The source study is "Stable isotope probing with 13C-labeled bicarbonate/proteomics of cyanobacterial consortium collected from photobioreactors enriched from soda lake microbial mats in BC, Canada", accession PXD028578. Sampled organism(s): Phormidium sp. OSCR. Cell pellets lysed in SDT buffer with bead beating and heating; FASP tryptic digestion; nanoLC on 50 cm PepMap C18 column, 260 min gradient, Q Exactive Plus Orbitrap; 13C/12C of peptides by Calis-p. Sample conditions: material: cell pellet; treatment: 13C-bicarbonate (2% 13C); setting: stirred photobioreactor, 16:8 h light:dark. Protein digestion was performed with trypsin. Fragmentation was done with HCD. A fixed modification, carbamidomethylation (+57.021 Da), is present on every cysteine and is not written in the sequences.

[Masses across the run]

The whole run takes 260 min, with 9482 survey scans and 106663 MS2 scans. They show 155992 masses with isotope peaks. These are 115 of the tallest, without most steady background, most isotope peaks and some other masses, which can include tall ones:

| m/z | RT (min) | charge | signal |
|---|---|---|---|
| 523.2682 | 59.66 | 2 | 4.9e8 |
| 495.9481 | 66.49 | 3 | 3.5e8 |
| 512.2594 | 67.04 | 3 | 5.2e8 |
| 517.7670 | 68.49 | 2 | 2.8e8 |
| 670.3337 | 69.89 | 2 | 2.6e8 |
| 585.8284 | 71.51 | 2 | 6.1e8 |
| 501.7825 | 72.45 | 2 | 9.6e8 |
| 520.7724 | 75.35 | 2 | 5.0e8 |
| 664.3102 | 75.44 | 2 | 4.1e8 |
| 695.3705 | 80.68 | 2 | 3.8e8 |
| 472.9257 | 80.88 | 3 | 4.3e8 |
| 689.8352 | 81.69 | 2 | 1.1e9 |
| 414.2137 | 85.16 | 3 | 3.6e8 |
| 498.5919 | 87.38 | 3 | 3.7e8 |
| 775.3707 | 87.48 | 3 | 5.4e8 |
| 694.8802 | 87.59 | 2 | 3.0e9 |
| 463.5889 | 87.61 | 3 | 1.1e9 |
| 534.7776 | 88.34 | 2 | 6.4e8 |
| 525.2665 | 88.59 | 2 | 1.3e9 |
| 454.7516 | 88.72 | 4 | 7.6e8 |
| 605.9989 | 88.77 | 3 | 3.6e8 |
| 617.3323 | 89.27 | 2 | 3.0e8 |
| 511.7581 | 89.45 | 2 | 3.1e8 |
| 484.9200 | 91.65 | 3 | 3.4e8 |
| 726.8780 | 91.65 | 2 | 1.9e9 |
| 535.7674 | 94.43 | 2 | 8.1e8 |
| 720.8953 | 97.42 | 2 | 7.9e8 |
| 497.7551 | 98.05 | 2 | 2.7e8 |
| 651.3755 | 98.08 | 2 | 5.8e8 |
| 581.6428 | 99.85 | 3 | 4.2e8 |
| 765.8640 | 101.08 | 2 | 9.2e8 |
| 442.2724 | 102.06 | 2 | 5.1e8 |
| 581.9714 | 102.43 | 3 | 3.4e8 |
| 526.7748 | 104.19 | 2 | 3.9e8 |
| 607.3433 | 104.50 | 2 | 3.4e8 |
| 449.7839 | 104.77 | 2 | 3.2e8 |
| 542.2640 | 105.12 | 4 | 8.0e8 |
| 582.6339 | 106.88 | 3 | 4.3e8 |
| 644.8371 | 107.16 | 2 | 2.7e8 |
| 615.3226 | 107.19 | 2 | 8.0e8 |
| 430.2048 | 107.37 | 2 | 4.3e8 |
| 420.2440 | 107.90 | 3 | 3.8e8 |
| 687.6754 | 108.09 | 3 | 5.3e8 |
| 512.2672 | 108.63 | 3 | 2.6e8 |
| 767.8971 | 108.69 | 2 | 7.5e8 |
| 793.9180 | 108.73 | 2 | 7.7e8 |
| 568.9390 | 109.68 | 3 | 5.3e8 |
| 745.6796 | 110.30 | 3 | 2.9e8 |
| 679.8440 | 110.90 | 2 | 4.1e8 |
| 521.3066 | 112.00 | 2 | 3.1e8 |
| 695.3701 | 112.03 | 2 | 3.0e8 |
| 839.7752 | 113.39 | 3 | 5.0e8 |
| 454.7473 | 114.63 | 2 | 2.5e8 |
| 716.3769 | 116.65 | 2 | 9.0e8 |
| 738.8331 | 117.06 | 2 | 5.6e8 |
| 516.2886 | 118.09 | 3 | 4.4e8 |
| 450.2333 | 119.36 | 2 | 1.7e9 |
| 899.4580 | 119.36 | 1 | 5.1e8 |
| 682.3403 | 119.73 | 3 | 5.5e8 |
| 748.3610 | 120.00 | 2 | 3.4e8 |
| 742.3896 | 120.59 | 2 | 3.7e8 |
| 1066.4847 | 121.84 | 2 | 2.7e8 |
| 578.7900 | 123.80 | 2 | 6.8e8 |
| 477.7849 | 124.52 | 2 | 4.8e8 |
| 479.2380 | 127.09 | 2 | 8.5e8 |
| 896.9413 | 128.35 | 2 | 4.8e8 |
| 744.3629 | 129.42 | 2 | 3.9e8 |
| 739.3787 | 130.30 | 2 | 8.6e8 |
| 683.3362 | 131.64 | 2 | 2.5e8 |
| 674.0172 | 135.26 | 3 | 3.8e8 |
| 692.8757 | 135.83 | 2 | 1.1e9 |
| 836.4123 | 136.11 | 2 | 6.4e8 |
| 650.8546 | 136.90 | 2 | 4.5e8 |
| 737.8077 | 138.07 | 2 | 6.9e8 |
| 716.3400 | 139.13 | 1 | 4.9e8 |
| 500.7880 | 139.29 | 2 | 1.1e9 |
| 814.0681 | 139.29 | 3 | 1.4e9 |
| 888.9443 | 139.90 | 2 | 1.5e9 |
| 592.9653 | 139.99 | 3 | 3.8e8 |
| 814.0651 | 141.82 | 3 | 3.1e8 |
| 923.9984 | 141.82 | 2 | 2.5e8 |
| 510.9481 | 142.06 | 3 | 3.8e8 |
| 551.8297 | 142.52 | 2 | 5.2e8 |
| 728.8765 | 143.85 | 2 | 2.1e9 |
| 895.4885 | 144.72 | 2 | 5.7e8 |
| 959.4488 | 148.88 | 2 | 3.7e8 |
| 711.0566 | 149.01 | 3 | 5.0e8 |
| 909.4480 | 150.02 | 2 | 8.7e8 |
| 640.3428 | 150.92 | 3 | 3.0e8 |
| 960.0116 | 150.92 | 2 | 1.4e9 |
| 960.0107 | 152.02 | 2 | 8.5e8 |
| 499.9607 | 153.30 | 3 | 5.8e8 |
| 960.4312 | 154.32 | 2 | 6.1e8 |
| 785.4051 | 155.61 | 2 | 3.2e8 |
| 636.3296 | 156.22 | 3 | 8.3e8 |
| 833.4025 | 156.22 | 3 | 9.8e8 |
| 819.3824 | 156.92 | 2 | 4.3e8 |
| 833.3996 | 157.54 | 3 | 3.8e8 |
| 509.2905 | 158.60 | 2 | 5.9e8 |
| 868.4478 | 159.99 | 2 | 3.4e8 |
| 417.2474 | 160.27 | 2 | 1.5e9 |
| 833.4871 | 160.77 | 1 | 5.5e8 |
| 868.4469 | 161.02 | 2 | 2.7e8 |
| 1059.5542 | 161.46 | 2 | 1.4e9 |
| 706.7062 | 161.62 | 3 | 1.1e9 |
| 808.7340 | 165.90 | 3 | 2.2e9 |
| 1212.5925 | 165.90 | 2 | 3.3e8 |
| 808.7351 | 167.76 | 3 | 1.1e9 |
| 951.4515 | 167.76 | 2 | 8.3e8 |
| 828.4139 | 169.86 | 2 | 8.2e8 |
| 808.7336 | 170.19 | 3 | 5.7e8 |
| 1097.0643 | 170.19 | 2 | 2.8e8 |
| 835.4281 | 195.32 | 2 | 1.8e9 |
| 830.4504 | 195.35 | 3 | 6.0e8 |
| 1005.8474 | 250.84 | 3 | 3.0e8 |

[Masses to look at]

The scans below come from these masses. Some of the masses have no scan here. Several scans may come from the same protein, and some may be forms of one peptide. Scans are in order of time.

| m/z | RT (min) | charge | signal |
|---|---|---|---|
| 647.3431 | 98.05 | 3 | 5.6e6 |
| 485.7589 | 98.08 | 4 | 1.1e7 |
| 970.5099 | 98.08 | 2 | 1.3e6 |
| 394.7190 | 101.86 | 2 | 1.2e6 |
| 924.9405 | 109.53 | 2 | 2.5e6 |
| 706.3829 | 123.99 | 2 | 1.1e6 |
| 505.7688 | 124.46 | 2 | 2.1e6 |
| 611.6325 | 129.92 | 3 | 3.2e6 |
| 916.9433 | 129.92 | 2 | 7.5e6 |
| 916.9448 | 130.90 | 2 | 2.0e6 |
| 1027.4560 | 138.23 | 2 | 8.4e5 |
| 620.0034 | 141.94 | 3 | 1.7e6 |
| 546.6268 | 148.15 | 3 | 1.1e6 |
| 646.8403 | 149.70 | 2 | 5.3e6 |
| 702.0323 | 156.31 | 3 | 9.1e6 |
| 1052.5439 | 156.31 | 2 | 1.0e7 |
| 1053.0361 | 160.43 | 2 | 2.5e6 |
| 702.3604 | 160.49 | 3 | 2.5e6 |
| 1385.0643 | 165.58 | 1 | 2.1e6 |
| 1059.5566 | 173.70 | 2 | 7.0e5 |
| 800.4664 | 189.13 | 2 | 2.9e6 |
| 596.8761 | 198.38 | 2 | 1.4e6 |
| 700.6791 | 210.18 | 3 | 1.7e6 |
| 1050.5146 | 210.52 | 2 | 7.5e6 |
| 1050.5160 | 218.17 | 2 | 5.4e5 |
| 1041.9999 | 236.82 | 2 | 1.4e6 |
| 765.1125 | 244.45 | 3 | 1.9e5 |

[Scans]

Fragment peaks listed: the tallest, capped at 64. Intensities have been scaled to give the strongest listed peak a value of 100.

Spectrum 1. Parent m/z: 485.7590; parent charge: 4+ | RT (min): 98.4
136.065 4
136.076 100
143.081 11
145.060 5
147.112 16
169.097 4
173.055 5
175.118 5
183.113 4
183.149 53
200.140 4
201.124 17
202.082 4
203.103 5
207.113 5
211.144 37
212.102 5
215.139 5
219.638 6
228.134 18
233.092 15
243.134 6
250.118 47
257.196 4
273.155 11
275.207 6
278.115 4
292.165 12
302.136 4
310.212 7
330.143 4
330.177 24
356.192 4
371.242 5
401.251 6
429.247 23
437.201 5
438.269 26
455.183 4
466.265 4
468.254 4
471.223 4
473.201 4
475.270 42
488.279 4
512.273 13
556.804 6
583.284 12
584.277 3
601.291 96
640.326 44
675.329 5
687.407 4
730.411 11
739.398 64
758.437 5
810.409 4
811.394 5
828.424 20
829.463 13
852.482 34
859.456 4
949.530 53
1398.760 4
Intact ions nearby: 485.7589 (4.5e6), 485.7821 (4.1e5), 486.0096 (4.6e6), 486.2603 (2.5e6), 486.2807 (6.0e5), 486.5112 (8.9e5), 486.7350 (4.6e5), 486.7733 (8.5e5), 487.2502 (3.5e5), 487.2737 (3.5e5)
Assigned peaks:
y1: 147.112
y2: 275.207
y3: 438.269
y3++: 219.638
y5: 640.326
y6: 739.398
y7: 852.482
y8: 949.530
y8++: 475.270
y9++: 556.804
b3: 273.155
b4: 330.177
b5: 429.247
b7: 601.291
b9: 828.424
y2-H2O: 257.196
y8-H2O++: 466.265
b6-H2O: 468.254
b7-H2O: 583.284
b9-H2O: 810.409
b9-NH3: 811.394
a5: 401.251
internal SG: 145.060
internal GD: 173.055
internal PL-CO: 183.149
internal LN-CO: 200.140
internal SGG: 202.082
internal PL: 211.144
internal LN: 228.134
internal NY-CO: 250.118
internal NY: 278.115
internal YK: 292.165
internal VSD: 302.136
internal PLV: 310.212
internal PLVSD: 512.273
internal PLVSDY: 675.329
Imm-Y: 136.076
What it could be: {"KSGGVGDLNYPLVSDYKK": "99%"}

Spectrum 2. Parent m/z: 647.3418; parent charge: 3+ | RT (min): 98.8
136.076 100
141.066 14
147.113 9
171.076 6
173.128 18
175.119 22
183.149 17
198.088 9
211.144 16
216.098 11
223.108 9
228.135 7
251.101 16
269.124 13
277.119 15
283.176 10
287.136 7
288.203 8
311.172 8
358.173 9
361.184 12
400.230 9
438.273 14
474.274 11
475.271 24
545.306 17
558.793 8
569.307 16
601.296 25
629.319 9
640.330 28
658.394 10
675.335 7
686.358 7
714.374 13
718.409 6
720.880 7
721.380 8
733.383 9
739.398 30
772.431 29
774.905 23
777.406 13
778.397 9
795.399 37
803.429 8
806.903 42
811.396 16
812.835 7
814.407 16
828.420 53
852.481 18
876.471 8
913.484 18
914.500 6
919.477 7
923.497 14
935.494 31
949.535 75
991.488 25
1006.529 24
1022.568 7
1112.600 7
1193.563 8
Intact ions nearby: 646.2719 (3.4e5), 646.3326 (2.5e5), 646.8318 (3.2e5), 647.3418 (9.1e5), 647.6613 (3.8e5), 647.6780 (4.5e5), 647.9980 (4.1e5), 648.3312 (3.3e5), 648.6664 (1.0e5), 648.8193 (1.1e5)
The same neutral mass as scan 1, in a different charge state and at about the same time. Recurring here: scan 1's b9, y1, y3, y5, y6, y7, y8 and y8++.
Assigned peaks:
y1: 147.113
y3: 438.273
y5: 640.330
y6: 739.398
y7: 852.481
y8: 949.535
y8++: 475.271
y9: 1112.600
b7: 601.296
b8: 714.374
b9: 828.420
b10: 991.488
b9-NH3: 811.396
internal PL-CO: 183.149
internal PL: 211.144
internal LN: 228.135
internal PLVSDY: 675.335
Imm-Y: 136.076
What it could be: {"KSGGVGDLNYPLVSDYKK": "99%"}

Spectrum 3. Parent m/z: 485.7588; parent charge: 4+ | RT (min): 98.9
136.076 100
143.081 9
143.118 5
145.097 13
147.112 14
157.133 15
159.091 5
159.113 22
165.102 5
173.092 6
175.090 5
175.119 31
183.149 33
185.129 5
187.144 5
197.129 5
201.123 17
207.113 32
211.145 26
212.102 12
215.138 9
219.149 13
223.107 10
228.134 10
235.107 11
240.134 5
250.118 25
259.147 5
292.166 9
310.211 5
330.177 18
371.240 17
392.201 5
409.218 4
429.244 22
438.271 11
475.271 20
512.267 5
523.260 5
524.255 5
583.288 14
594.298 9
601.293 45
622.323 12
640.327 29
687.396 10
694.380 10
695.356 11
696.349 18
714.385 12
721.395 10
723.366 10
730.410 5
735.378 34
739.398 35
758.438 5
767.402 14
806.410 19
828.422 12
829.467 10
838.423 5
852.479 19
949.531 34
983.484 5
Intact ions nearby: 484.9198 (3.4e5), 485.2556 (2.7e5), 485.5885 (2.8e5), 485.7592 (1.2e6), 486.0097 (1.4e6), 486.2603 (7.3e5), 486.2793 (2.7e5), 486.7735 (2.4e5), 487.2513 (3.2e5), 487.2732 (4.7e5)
Same precursor as scan 1. Shared peaks include scan 1's b9, y1, y3, y5, y6, y7, y8 and y8++.
Assigned peaks:
y1: 147.112
y3: 438.271
y5: 640.327
y6: 739.398
y7: 852.479
y8: 949.531
y8++: 475.271
b4: 330.177
b5: 429.244
b7: 601.293
b8: 714.385
b9: 828.422
y5-H2O: 622.323
y6-H2O: 721.395
b7-H2O: 583.288
internal PL-CO: 183.149
internal PL: 211.145
internal LN: 228.134
internal YK: 292.166
internal PLV: 310.211
internal PLVSD: 512.267
Imm-Y: 136.076
What it could be: {"KSGGVGDLNYPLVSDYKK": "99%"}

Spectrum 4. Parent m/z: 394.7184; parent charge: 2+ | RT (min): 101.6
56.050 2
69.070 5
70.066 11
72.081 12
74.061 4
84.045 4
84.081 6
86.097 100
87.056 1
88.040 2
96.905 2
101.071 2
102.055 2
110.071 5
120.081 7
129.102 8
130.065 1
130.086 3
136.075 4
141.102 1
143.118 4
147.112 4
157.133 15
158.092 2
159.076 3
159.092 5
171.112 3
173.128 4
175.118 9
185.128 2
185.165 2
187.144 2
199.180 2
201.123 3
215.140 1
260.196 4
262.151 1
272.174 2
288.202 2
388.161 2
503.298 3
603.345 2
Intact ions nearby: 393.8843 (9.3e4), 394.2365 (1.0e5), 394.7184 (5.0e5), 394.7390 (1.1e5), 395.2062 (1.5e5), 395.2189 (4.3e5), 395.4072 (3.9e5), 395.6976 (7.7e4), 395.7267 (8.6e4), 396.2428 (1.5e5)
Assigned peaks:
y1: 147.112
y2: 260.196
y4: 503.298
b2: 171.112
y1-H2O: 129.102
y1-NH3: 130.086
a2: 143.118
Imm-K-NH3: 84.081
Imm-L/I: 86.097
Imm-D: 88.040
Imm-W: 159.092
What it could be: {"IGDGWLK": "90%"}

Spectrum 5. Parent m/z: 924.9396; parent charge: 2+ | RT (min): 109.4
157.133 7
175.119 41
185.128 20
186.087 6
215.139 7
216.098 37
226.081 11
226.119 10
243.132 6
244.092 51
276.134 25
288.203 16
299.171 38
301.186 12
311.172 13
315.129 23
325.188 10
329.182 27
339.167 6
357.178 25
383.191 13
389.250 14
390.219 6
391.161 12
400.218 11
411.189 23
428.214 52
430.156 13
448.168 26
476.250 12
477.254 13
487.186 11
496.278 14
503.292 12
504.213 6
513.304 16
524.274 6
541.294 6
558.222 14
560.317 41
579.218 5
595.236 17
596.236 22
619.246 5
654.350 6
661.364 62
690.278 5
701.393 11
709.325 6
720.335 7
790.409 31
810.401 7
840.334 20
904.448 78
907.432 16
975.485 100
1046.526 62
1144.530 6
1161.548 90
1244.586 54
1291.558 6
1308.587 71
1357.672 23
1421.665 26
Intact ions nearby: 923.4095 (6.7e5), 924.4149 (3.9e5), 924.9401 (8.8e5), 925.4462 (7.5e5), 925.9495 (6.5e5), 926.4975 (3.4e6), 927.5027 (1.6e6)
Assigned peaks:
y1: 175.119
y2: 288.203
y3: 389.250
y4: 503.292
y5: 560.317
y6: 661.364
y7: 790.409
y8: 904.448
y9: 975.485
y10: 1046.526
y11: 1161.548
y12: 1308.587
y13: 1421.665
b2: 185.128
b3: 299.171
b4: 428.214
b5: 541.294
y11-NH3: 1144.530
y12-CH4SO: 1244.586
y12-NH3: 1291.558
y13-CH4SO: 1357.672
b4-NH3: 411.189
b5-NH3: 524.274
b8-CH4SO: 810.401
a2: 157.133
a4: 400.218
a5: 513.304
internal AN: 186.087
internal TI: 215.139
internal NT: 216.098
internal NE-H2O: 226.081
internal EL: 243.132
internal NE: 244.092
internal NTI-H2O: 311.172
internal ANE: 315.129
internal NTI: 329.182
internal NEL-H2O: 339.167
internal NEL: 357.178
internal NELM[Oxidation]: 504.213
What it could be: {"LANELM[Oxidation]DAANETGNTIR": "99%"}

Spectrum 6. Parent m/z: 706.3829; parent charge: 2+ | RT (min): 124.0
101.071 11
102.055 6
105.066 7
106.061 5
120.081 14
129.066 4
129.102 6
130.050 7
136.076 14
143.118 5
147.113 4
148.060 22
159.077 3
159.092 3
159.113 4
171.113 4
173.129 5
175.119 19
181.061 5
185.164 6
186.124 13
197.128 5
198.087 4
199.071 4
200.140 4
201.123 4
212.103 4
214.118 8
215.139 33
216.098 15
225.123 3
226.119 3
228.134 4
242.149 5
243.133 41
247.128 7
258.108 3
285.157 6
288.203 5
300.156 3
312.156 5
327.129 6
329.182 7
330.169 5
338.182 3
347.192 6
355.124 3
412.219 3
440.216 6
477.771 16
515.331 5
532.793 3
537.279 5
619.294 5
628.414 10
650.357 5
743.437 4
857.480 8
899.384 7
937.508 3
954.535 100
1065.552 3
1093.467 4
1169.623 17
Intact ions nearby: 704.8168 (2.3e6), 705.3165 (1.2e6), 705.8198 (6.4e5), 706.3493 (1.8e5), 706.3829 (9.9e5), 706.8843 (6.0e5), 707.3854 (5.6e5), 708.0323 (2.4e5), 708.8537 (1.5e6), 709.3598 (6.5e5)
Assigned peaks:
y1: 175.119
y2: 288.203
y4: 515.331
y5: 628.414
y6: 743.437
y7: 857.480
y8: 954.535
y8++: 477.771
y10: 1169.623
b2: 243.133
b3: 330.169
y8-NH3: 937.508
y9-NH3: 1065.552
y9-H2O++: 532.793
b2-H2O: 225.123
b3-H2O: 312.156
b4-H2O: 440.216
a2: 215.139
internal SQ-H2O: 198.087
internal LN-CO: 200.140
internal PN: 212.103
internal SQ: 216.098
internal QP: 226.119
internal LN: 228.134
internal PND: 327.129
Imm-Q: 101.071
Imm-E: 102.055
What it could be: {"LESQPNDLNLLR": "99%"}

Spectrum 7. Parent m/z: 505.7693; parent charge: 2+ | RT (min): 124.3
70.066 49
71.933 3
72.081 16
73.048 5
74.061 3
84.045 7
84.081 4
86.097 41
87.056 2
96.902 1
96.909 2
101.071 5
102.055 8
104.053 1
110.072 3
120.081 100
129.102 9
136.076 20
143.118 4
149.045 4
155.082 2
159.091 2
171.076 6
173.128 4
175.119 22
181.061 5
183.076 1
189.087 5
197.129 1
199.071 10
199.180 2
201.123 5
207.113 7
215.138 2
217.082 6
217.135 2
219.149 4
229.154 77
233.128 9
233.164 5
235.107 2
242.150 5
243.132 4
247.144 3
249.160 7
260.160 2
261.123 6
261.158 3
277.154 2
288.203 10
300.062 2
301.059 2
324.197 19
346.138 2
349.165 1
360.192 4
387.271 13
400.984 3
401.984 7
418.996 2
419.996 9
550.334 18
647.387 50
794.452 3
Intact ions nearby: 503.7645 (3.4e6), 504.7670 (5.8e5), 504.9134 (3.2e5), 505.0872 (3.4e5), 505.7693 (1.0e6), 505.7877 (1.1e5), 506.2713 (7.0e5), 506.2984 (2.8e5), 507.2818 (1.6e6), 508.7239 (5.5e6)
Assigned peaks:
y1: 175.119
y2: 288.203
y3: 387.271
y4: 550.334
y5: 647.387
y5++: 324.197
y6: 794.452
b2: 217.082
b2-H2O: 199.071
b3-H2O: 346.138
a1: 102.055
a2: 189.087
internal SF-CO: 207.113
internal PY-CO: 233.128
internal SF: 235.107
internal PY: 261.123
internal PYV: 360.192
Imm-P: 70.066
Imm-V: 72.081
Imm-E-H2O: 84.045
Imm-L/I: 86.097
Imm-F: 120.081
Imm-Y: 136.076
What it could be: {"ESFPYVIR": "99%"}

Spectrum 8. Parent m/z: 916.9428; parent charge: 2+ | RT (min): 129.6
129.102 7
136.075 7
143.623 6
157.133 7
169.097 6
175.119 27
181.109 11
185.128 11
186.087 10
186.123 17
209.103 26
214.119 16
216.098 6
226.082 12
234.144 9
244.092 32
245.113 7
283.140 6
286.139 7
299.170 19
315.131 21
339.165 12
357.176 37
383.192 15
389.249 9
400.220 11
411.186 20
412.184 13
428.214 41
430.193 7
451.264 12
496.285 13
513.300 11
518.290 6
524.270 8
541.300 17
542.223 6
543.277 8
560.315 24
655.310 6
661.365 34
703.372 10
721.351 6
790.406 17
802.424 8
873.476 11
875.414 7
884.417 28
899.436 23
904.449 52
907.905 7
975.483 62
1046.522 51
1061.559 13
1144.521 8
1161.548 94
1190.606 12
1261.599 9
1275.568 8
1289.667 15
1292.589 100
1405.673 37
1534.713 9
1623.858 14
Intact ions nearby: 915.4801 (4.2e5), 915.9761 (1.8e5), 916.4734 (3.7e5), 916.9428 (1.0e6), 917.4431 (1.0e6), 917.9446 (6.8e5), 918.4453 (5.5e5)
Compared with scan 5, the neutral mass is about 15.99 Da lighter. The peaks in common include scan 5's y3, y5, y6, y7, y8, y9, y10 and y11. Moved by the same mass: that scan's y12 to 1292.589, y13 to 1405.673.
Assigned peaks:
y1: 175.119
y3: 389.249
y5: 560.315
y6: 661.365
y7: 790.406
y8: 904.449
y9: 975.483
y10: 1046.522
y11: 1161.548
y12: 1292.589
y13: 1405.673
y14: 1534.713
b2: 185.128
b3: 299.170
b4: 428.214
b5: 541.300
y11-NH3: 1144.521
y12-NH3: 1275.568
b4-NH3: 411.186
b5-NH3: 524.270
b6-NH3: 655.310
a2: 157.133
a4: 400.220
a5: 513.300
internal AN: 186.087
internal NT: 216.098
internal NE-H2O: 226.082
internal NE: 244.092
internal ANE: 315.131
internal NEL-H2O: 339.165
internal NEL: 357.176
What it could be: {"LANELMDAANETGNTIR": "99%"}

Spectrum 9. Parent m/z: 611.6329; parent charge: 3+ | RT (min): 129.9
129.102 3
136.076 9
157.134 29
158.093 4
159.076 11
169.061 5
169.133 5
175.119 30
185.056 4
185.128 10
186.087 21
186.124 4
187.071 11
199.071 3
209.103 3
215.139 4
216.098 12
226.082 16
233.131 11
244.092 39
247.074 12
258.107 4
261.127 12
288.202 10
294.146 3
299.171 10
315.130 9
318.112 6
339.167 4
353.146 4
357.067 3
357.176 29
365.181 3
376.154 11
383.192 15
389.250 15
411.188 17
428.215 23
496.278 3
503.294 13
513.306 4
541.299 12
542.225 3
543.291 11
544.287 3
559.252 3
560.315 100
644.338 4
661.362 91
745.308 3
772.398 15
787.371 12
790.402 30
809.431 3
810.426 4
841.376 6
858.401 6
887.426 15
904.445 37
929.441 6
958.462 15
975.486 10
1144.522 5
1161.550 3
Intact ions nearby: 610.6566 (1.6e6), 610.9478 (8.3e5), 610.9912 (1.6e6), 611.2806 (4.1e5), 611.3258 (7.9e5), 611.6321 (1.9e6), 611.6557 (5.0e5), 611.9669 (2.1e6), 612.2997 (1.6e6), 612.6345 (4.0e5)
Same neutral mass as scan 8, in a different charge state and at about the same time. The peaks in common include scan 8's y1, y3, y5, y6, y7, y8, y9 and y11.
Assigned peaks:
y1: 175.119
y2: 288.202
y3: 389.250
y4: 503.294
y5: 560.315
y6: 661.362
y7: 790.402
y8: 904.445
y9: 975.486
y11: 1161.550
b2: 185.128
b3: 299.171
b4: 428.215
b5: 541.299
b7: 787.371
b8: 858.401
b9: 929.441
y1-NH3: 158.093
y3-H2O++: 186.124
y5-NH3: 543.291
y6-NH3: 644.338
y7-H2O: 772.398
y8-NH3: 887.426
y9-NH3: 958.462
y11-NH3: 1144.522
b4-NH3: 411.188
b8-NH3: 841.376
a2: 157.134
a5: 513.306
internal TG: 159.076
internal AN: 186.087
internal DA: 187.071
internal TI: 215.139
internal NT: 216.098
internal NE-H2O: 226.082
internal NE: 244.092
internal MD: 247.074
internal DAA: 258.107
internal ANE: 315.130
internal MDA: 318.112
internal NEL-H2O: 339.167
internal NEL: 357.176
What it could be: {"LANELMDAANETGNTIR": "99%"}

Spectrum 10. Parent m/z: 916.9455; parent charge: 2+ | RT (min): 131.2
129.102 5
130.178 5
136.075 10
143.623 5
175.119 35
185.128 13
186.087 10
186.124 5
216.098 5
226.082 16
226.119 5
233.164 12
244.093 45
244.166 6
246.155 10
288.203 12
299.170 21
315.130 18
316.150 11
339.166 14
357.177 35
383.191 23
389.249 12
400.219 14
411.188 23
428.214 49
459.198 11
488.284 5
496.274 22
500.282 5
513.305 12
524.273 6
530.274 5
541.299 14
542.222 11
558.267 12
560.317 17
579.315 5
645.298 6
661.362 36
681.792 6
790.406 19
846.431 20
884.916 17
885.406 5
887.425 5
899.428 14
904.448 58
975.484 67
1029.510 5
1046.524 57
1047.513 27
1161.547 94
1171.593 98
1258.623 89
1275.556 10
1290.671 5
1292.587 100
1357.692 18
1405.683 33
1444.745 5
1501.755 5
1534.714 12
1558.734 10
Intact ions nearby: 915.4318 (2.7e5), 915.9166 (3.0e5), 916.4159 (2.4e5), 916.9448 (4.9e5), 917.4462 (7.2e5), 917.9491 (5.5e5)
Same neutral mass as scan 9, at another charge. Shared peaks include that scan's y2, y3, y5, y6, y7, y8, y9 and y11.
Assigned peaks:
y1: 175.119
y2: 288.203
y3: 389.249
y5: 560.317
y6: 661.362
y7: 790.406
y8: 904.448
y9: 975.484
y10: 1046.524
y11: 1161.547
y12: 1292.587
y13: 1405.683
y14: 1534.714
b2: 185.128
b3: 299.170
b4: 428.214
b5: 541.299
y8-NH3: 887.425
y12-NH3: 1275.556
b4-NH3: 411.188
b5-NH3: 524.273
a4: 400.219
a5: 513.305
internal AN: 186.087
internal NT: 216.098
internal NE-H2O: 226.082
internal NE: 244.093
internal ANE: 315.130
internal NEL-H2O: 339.166
internal NEL: 357.177
What it could be: {"LANELMDAANETGNTIR": "99%"}
Likely also present: GAFGGSVSPEVTQEIEAR (2+, m/z 917.45): y2 246.155, y4 488.284, y7 846.431, y10 1171.593, y11 1258.623, y12 1357.692, y14 1501.755

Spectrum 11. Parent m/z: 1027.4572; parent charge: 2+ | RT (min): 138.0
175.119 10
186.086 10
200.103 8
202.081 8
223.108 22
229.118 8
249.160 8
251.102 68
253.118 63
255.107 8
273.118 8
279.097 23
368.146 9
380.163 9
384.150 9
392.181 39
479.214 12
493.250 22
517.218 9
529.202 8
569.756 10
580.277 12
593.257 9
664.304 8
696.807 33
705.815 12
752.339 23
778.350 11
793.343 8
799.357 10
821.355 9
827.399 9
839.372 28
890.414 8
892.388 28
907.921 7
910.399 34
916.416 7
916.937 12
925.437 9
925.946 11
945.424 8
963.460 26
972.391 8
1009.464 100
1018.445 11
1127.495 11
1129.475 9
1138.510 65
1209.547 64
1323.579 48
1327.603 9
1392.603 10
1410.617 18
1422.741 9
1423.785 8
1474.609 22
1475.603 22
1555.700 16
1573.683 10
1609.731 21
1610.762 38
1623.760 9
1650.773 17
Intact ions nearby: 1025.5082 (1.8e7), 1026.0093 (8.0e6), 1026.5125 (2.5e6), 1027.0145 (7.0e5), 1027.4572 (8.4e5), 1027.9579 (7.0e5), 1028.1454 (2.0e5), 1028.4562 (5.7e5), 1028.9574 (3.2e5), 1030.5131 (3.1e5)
Assigned peaks:
y2: 253.118
y3: 368.146
y8: 916.416
y14: 1474.609
b2: 186.086
b4: 380.163
b5: 493.250
b6: 580.277
b8: 752.339
b9: 839.372
b10: 910.399
b11: 1009.464
b12: 1138.510
b12++: 569.756
b13: 1209.547
b14: 1323.579
b15: 1410.617
b15++: 705.815
b16: 1573.683
y10-NH3: 1127.495
b9-H2O: 821.355
b10-H2O: 892.388
b15-H2O: 1392.603
b15-H2O++: 696.807
b16-H2O: 1555.700
b16-H2O++: 778.350
parent-H2O++: 1018.445
internal NS: 202.081
internal SY-CO: 223.108
internal VE: 229.118
internal SY: 251.102
internal ANS-H2O: 255.107
internal ANS: 273.118
internal DY: 279.097
internal YLD: 392.181
internal SYLD: 479.214
y14 13C: 1475.603
What it could be: {"ANHGLSGDSAVEANSYLDYA": "99%"}

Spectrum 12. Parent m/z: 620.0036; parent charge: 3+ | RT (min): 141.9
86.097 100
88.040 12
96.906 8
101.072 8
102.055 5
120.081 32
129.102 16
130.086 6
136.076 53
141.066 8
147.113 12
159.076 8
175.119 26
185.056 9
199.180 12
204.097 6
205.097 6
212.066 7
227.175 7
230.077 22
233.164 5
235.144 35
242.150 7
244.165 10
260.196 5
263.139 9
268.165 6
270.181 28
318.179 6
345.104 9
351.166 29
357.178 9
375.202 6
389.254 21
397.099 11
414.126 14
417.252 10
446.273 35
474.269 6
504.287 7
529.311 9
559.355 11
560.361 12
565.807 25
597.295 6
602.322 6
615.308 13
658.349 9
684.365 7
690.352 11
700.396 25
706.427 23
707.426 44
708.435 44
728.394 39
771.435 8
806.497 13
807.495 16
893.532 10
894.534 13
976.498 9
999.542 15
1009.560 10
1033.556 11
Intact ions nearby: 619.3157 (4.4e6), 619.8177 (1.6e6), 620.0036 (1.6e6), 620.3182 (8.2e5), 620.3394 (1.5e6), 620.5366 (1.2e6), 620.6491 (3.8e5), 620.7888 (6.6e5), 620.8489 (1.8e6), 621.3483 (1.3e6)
Assigned peaks:
y1: 147.113
y2: 260.196
y9: 1033.556
y10++: 565.807
b5: 615.308
b6: 728.394
y1-H2O: 129.102
y1-NH3: 130.086
b5-H2O: 597.295
a6: 700.396
Imm-L/I: 86.097
Imm-D: 88.040
Imm-E: 102.055
Imm-Y: 136.076
What it could be: {"LRDETLPPEEAIAYLK": "90%"}

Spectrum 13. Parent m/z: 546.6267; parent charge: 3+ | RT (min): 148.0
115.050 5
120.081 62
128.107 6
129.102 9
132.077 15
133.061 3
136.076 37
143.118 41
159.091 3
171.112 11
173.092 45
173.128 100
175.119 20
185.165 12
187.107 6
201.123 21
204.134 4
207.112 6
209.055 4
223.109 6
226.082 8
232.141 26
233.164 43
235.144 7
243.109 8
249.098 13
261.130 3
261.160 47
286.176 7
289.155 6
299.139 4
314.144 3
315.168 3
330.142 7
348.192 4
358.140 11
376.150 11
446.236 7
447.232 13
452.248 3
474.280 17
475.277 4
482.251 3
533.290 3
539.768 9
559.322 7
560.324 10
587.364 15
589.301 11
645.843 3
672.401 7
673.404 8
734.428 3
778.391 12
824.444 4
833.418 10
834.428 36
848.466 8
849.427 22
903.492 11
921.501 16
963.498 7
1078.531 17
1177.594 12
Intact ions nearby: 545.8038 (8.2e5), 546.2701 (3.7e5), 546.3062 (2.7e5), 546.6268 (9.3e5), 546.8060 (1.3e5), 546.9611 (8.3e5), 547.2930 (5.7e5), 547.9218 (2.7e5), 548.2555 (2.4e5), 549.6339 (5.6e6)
Assigned peaks:
y1: 175.119
y4: 474.280
y5: 587.364
y6: 734.428
y7: 848.466
y8: 963.498
y8++: 482.251
y9: 1078.531
y9++: 539.768
y10: 1177.594
y10++: 589.301
y11++: 645.843
b2: 201.123
b3: 348.192
a2: 173.128
Imm-F: 120.081
What it could be: {"SIFLVDDNFIGNKR": "99%"}

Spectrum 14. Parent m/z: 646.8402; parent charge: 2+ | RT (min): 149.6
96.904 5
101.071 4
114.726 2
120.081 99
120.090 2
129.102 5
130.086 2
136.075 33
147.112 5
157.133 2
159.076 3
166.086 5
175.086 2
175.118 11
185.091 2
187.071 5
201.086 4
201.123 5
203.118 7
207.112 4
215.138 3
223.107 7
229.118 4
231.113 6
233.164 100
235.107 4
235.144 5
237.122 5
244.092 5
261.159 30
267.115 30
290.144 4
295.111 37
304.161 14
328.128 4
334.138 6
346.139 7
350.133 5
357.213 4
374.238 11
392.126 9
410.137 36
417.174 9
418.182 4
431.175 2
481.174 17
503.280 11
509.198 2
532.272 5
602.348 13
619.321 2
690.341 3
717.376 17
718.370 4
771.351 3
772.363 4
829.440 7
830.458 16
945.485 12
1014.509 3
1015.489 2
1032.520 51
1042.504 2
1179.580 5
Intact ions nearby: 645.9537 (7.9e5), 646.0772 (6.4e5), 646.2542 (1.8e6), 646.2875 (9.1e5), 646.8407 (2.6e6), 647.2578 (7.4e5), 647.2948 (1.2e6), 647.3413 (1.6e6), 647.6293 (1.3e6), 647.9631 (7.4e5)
Assigned peaks:
y1: 147.112
y3: 374.238
y4: 503.280
y5: 602.348
y6: 717.376
y7: 830.458
y8: 945.485
y9: 1032.520
y10: 1179.580
b2: 261.159
y1-H2O: 129.102
y1-NH3: 130.086
y3-NH3: 357.213
y9-H2O: 1014.509
a2: 233.164
internal DL-CO: 201.123
internal FS-CO: 207.112
internal DL: 229.118
internal FS: 235.107
internal EN: 244.092
internal FSD: 350.133
internal SDLD: 431.175
Imm-F: 120.081
What it could be: {"LFSDLDVENLK": "99%"}

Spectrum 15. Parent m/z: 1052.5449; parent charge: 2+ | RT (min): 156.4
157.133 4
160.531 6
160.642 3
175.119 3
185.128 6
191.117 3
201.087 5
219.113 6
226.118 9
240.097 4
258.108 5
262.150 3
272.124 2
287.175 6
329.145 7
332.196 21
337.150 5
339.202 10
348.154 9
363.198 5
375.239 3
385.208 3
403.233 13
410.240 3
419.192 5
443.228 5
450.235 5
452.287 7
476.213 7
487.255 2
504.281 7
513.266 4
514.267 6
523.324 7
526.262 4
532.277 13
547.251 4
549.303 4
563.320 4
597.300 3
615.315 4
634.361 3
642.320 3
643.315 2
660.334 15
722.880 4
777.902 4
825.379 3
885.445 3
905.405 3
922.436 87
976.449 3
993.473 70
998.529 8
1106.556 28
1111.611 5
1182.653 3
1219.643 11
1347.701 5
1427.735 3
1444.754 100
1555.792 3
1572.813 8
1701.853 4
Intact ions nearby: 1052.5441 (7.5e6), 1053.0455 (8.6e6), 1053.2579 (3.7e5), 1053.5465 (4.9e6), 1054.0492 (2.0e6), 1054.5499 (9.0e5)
Assigned peaks:
y1: 175.119
y2: 262.150
y3: 363.198
y4: 526.262
y5: 597.300
y8: 825.379
y9: 922.436
y10: 993.473
y11: 1106.556
y12: 1219.643
y13: 1347.701
y14: 1444.754
y14++: 722.880
y15: 1572.813
y16: 1701.853
b2: 185.128
b3: 332.196
b4: 403.233
b5: 532.277
b6: 660.334
b8: 885.445
b9: 998.529
b10: 1111.611
b11: 1182.653
y9-NH3: 905.405
y10-NH3: 976.449
y14-NH3: 1427.735
y15-NH3: 1555.792
y15-H2O++: 777.902
b5-H2O: 514.267
b6-H2O: 642.320
a2: 157.133
a4: 375.239
a5: 504.281
internal FA-CO: 191.117
internal AE: 201.087
internal FA: 219.113
internal QP: 226.118
internal EQ-H2O: 240.097
internal EQ: 258.108
internal AEQ: 329.145
internal PQL: 339.202
internal FAE: 348.154
internal PQLI: 452.287
internal FAEQ: 476.213
internal PQLIA: 523.324
What it could be: {"ALFAEQPQLIAPGGNAYTSR": "99%"}

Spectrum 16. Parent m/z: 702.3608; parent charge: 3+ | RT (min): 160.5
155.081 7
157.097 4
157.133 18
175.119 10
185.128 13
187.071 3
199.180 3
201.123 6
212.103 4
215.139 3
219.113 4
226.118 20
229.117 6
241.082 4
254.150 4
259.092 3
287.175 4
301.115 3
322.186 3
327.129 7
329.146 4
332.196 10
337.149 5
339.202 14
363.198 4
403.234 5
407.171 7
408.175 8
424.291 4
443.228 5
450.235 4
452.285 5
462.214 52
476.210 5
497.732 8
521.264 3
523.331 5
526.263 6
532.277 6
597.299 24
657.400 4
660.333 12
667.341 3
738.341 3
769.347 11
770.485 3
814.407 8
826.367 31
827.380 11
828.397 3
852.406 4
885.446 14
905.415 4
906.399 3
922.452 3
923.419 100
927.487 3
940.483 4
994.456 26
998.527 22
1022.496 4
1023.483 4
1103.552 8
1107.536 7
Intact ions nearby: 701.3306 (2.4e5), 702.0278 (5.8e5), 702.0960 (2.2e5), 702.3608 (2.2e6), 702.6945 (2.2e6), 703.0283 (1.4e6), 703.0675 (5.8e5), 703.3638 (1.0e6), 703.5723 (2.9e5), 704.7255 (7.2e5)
Compared with scan 15, the neutral mass is about 0.99 Da heavier. The peaks in common include scan 15's b5, b6, b8, b9, y1, y3, y4 and y5. Shifted by that mass: scan 15's y8 to 826.367, y9 to 923.419, y10 to 994.456, y11 to 1107.536.
Assigned peaks:
y1: 175.119
y3: 363.198
y4: 526.263
y5: 597.299
y7: 769.347
y8: 826.367
y9: 923.419
y9++: 462.214
y10: 994.456
y10++: 497.732
y11: 1107.536
b2: 185.128
b3: 332.196
b4: 403.234
b5: 532.277
b6: 660.333
b8: 885.446
b9: 998.527
y9-H2O: 905.415
y9-NH3: 906.399
a2: 157.133
internal PG: 155.081
internal N[Deamidated]A: 187.071
internal PGG: 212.103
internal FA: 219.113
internal QP: 226.118
internal GGN[Deamidated]A: 301.115
internal PGGN[Deamidated]: 327.129
internal AEQ: 329.146
internal PQL: 339.202
internal PQLI: 452.285
internal FAEQ: 476.210
What it could be: {"ALFAEQPQLIAPGGN[Deamidated]AYTSR": "98%"}

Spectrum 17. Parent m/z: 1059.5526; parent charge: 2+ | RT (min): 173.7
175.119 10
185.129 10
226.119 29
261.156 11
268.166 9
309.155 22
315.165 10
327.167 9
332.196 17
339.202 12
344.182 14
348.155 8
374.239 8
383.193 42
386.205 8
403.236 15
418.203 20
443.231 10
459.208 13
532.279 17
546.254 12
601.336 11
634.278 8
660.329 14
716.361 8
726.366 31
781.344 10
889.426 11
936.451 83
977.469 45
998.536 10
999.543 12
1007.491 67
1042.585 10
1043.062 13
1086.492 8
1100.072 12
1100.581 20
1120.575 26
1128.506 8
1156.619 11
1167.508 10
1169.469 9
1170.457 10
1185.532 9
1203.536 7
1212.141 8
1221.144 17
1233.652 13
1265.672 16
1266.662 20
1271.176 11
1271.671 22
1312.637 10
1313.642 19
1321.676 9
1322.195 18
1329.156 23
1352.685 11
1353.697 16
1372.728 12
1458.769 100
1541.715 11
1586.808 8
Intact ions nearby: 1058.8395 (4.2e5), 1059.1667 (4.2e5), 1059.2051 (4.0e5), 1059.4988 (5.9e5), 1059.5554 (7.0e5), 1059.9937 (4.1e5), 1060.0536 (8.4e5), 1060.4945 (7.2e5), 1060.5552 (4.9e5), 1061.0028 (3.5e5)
Assigned peaks: no ion series assigned
What it could be: unassigned

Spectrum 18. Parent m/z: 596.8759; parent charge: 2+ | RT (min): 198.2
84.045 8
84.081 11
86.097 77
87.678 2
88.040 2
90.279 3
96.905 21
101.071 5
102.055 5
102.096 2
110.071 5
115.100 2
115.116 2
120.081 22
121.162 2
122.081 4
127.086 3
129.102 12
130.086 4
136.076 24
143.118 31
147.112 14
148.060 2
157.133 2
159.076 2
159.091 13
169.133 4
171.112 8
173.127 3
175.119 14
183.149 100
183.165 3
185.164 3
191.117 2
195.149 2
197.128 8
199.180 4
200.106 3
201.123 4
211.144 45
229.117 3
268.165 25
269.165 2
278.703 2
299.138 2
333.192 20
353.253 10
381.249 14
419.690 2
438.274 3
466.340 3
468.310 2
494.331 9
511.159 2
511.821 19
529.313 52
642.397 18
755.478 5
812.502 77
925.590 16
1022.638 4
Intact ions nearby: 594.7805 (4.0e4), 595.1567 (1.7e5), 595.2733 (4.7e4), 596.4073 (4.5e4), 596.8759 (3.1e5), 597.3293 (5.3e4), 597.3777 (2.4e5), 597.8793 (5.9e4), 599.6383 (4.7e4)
Assigned peaks:
y1: 147.112
y2: 333.192
y4: 529.313
y5: 642.397
y6: 755.478
y7: 812.502
y8: 925.590
y9: 1022.638
y9++: 511.821
b2: 171.112
b3: 268.165
b4: 381.249
b5: 438.274
y1-H2O: 129.102
y1-NH3: 130.086
a2: 143.118
a4: 353.253
internal PV-CO: 169.133
internal IP-CO: 183.149
internal PV: 197.128
internal IP: 211.144
internal PLGIL: 494.331
Imm-K-NH3: 84.081
Imm-L/I: 86.097
Imm-W: 159.091
What it could be: {"GIPLGILPVWK": "99%"}

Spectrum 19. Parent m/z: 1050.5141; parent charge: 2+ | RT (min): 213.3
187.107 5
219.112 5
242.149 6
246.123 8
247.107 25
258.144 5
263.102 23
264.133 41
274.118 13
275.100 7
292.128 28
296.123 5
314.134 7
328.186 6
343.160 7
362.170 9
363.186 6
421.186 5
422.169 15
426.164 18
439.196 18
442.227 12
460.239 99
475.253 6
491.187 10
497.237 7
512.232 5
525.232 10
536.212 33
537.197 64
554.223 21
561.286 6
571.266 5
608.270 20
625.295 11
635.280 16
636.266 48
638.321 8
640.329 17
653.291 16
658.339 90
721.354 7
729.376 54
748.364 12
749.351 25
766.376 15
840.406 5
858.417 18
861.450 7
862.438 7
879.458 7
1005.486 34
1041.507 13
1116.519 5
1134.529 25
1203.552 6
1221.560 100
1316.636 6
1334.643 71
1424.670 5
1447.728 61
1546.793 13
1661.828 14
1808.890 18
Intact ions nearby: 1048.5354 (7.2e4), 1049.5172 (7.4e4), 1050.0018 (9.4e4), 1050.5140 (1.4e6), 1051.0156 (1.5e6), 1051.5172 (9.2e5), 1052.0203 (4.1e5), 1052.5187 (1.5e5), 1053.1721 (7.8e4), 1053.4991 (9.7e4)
Assigned peaks:
y3: 363.186
y4: 460.239
y5: 561.286
y6: 658.339
y7: 729.376
y8: 858.417
y9: 1005.486
y10: 1134.529
y11: 1221.560
y12: 1334.643
y13: 1447.728
y14: 1546.793
y15: 1661.828
y16: 1808.890
b2: 292.128
b3: 439.196
b4: 554.223
b5: 653.291
b6: 766.376
b7: 879.458
y2-H2O: 258.144
y4-H2O: 442.227
y6-H2O: 640.329
y8-H2O: 840.406
y10-H2O: 1116.519
y11-H2O: 1203.552
y12-H2O: 1316.636
b2-H2O: 274.118
b2-NH3: 275.100
b3-H2O: 421.186
b3-NH3: 422.169
b4-H2O: 536.212
b4-NH3: 537.197
b5-H2O: 635.280
b5-NH3: 636.266
b6-H2O: 748.364
b6-NH3: 749.351
b7-H2O: 861.450
b7-NH3: 862.438
b12-H2O: 1424.670
a2: 264.133
a5: 625.295
parent-H2O++: 1041.507
internal FD: 263.102
internal PSE-H2O: 296.123
internal PSE: 314.134
internal DVL: 328.186
internal FDV: 362.170
internal YFD: 426.164
internal FDVL: 475.253
internal PTPSE: 512.232
internal YFDV: 525.232
What it could be: {"QYFDVLLSEFEAPTPSEK": "99%"}

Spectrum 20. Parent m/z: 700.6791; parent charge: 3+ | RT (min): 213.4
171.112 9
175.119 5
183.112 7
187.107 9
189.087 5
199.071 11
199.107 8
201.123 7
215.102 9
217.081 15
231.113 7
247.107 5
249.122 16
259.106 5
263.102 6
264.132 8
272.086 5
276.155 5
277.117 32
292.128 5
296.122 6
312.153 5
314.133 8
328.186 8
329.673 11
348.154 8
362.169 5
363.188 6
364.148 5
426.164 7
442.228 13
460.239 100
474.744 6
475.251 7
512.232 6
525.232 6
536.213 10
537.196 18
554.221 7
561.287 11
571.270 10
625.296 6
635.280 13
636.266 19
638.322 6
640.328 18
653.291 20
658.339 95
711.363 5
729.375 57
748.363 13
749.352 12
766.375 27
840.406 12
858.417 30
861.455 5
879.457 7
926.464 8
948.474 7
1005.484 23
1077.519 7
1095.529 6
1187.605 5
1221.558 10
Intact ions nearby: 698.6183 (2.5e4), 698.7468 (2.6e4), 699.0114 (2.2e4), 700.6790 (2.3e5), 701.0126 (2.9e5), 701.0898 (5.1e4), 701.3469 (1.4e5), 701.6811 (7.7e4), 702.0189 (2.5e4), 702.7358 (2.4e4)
The same neutral mass as scan 19, in a different charge state and at about the same time. The peaks in common include that scan's y3, y4, y5, y6, y7, y8, y9 and y11.
Assigned peaks:
y2: 276.155
y3: 363.188
y4: 460.239
y5: 561.287
y6: 658.339
y6++: 329.673
y7: 729.375
y8: 858.417
y9: 1005.484
y11: 1221.558
b2: 292.128
b4: 554.221
b5: 653.291
b6: 766.375
b7: 879.457
b9: 1095.529
y4-H2O: 442.228
y6-H2O: 640.328
y7-H2O: 711.363
y8-H2O: 840.406
b4-H2O: 536.213
b4-NH3: 537.196
b5-H2O: 635.280
b5-NH3: 636.266
b6-H2O: 748.363
b6-NH3: 749.352
b7-H2O: 861.455
b8-H2O: 948.474
b9-H2O: 1077.519
a2: 264.132
a5: 625.296
internal PT-CO: 171.112
internal LS-H2O: 183.112
internal DV-CO: 187.107
internal SE-CO: 189.087
internal SE-H2O: 199.071
internal PT: 199.107
internal LS: 201.123
internal DV: 215.102
internal SE: 217.081
internal EF-CO: 249.122
internal EF-H2O: 259.106
internal FD: 263.102
internal EF: 277.117
internal PSE-H2O: 296.122
internal PSE: 314.133
internal DVL: 328.186
internal FEA: 348.154
internal FDV: 362.169
internal SEF: 364.148
internal YFD: 426.164
internal FDVL: 475.251
internal PTPSE: 512.232
internal YFDV: 525.232
What it could be: {"QYFDVLLSEFEAPTPSEK": "99%"}

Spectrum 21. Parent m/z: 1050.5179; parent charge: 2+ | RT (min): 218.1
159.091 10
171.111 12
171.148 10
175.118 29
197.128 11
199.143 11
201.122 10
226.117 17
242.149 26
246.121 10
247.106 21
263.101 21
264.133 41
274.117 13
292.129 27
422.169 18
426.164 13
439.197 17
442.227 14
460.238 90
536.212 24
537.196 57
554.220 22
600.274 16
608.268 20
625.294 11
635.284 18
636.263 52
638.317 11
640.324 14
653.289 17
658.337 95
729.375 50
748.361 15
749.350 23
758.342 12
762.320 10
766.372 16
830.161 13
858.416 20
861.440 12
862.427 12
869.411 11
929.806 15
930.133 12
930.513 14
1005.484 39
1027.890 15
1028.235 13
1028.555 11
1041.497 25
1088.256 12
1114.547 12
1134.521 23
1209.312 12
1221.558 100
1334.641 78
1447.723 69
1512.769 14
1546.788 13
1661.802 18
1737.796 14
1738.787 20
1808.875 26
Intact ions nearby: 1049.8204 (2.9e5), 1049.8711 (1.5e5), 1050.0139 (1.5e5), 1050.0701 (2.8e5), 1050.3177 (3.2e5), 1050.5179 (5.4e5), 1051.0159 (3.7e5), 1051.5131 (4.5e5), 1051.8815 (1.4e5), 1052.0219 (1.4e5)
The same neutral mass as scan 20, in a different charge state, but 5 min later. The peaks in common include scan 20's b5, b6, y4, y6, y7, y8, y9 and y11.
Assigned peaks:
y4: 460.238
y6: 658.337
y7: 729.375
y8: 858.416
y9: 1005.484
y10: 1134.521
y11: 1221.558
y12: 1334.641
y13: 1447.723
y14: 1546.788
y15: 1661.802
y16: 1808.875
b2: 292.129
b3: 439.197
b4: 554.220
b5: 653.289
b6: 766.372
y4-H2O: 442.227
y6-H2O: 640.324
b2-H2O: 274.117
b3-NH3: 422.169
b4-H2O: 536.212
b4-NH3: 537.196
b5-H2O: 635.284
b5-NH3: 636.263
b6-H2O: 748.361
b6-NH3: 749.350
b7-H2O: 861.440
b7-NH3: 862.427
a2: 264.133
a5: 625.294
parent-H2O++: 1041.497
internal LS: 201.122
internal FD: 263.101
internal YFD: 426.164
What it could be: {"QYFDVLLSEFEAPTPSEK": "90%"}

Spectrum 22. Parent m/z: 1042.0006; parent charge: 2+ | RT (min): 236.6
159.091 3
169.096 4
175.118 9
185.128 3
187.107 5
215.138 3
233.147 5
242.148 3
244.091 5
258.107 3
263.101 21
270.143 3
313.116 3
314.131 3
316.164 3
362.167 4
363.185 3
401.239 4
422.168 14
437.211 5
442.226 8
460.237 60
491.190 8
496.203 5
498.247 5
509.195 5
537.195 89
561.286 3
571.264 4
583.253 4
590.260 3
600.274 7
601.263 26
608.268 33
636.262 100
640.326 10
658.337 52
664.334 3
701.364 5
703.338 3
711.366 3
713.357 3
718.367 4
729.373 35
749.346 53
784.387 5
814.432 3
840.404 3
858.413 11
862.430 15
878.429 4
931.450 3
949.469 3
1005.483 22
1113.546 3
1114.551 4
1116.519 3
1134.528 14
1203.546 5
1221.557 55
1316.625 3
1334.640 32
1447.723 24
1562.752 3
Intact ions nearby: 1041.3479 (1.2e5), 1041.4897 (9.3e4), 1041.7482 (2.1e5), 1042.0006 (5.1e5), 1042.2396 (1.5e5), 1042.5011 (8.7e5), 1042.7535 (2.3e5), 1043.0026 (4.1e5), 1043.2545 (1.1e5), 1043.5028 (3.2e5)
Against scan 19, this peptide measures about 17.03 Da lighter. Shared peaks include that scan's y6, y7, y8, y9, y10, y11, y12 and y13. Moved by the same mass: that scan's b3 to 422.168, b4 to 537.195, b5 to 636.262, b6 to 749.346, b7 to 862.430.
Assigned peaks:
y3: 363.185
y4: 460.237
y5: 561.286
y6: 658.337
y7: 729.373
y8: 858.413
y9: 1005.483
y10: 1134.528
y11: 1221.557
y12: 1334.640
y13: 1447.723
b3: 422.168
b4: 537.195
b5: 636.262
b6: 749.346
b7: 862.430
b8: 949.469
y4-H2O: 442.226
y6-H2O: 640.326
y7-H2O: 711.366
y8-H2O: 840.404
y10-H2O: 1116.519
y11-H2O: 1203.546
y12-H2O: 1316.625
b8-H2O: 931.450
a5: 608.268
internal AP: 169.096
internal FD: 263.101
internal APT: 270.143
internal PSE: 314.131
internal FDV: 362.167
What it could be: {"[Gln->pyro-Glu]-QYFDVLLSEFEAPTPSEK": "99%"}

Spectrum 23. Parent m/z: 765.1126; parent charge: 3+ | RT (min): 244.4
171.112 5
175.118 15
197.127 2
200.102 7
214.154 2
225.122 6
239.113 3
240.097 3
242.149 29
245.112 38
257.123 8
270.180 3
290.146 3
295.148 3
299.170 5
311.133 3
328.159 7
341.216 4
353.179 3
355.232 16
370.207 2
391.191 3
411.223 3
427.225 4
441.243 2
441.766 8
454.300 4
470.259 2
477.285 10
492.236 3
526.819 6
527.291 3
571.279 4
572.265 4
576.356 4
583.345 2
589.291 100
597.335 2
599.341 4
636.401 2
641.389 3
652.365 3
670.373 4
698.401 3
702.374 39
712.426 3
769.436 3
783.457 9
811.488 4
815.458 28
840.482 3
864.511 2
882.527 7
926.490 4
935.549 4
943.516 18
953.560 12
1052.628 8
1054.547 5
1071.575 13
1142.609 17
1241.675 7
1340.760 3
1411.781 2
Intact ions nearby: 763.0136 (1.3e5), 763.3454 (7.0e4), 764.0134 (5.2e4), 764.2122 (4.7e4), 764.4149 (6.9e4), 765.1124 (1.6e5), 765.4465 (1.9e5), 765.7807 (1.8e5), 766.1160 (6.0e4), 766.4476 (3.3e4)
Assigned peaks:
y1: 175.118
y2: 290.146
y3: 391.191
y4: 492.236
y5: 589.291
y5++: 295.148
y6: 702.374
y7: 815.458
y8: 943.516
y9: 1071.575
y10: 1142.609
y11: 1241.675
y13: 1411.781
b2: 242.149
b3: 355.232
b4: 454.300
b5: 583.345
b6: 670.373
b7: 783.457
b8: 882.527
b9: 953.560
b10: 1052.628
y5-H2O: 571.279
y5-NH3: 572.265
y8-NH3: 926.490
y9-NH3: 1054.547
y9-H2O++: 527.291
b2-NH3: 225.122
b6-H2O: 652.365
b8-H2O: 864.511
b9-H2O: 935.549
a2: 214.154
internal VA: 171.112
internal AQ: 200.102
internal QQ: 257.123
internal VAV: 270.180
internal VAQ: 299.170
internal AQQ: 328.159
internal QLV: 341.216
internal QQL: 370.207
internal VAQQ: 427.225
internal AQQL: 441.243
internal QLVE: 470.259
What it could be: {"IQLVESLVAVVAQQLLPTTDR": "99%"}

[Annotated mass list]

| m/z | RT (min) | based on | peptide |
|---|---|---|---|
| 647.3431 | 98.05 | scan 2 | KSGGVGDLNYPLVSDYKK |
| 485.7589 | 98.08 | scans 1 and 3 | KSGGVGDLNYPLVSDYKK |
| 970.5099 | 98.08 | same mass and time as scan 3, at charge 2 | KSGGVGDLNYPLVSDYKK |
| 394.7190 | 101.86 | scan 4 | IGDGWLK |
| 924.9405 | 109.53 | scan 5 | LANELM[Oxidation]DAANETGNTIR |
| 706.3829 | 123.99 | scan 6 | LESQPNDLNLLR |
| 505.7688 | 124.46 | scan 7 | ESFPYVIR |
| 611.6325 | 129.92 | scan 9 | LANELMDAANETGNTIR |
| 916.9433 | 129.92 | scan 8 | LANELMDAANETGNTIR |
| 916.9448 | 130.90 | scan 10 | LANELMDAANETGNTIR |
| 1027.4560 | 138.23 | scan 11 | ANHGLSGDSAVEANSYLDYA |
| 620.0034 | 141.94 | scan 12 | LRDETLPPEEAIAYLK |
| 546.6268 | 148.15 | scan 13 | SIFLVDDNFIGNKR |
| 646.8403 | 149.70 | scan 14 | LFSDLDVENLK |
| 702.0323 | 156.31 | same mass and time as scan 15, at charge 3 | ALFAEQPQLIAPGGNAYTSR |
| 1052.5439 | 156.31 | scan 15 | ALFAEQPQLIAPGGNAYTSR |
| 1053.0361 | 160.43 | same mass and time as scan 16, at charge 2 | ALFAEQPQLIAPGGN[Deamidated]AYTSR |
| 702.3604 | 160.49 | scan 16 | ALFAEQPQLIAPGGN[Deamidated]AYTSR |
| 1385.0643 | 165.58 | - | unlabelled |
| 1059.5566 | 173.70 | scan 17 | unlabelled |
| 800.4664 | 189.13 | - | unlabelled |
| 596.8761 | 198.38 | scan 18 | GIPLGILPVWK |
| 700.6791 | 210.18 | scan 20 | QYFDVLLSEFEAPTPSEK |
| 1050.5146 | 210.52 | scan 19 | QYFDVLLSEFEAPTPSEK |
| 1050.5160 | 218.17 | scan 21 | QYFDVLLSEFEAPTPSEK |
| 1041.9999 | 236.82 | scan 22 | [Gln->pyro-Glu]-QYFDVLLSEFEAPTPSEK |
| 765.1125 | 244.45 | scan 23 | IQLVESLVAVVAQQLLPTTDR |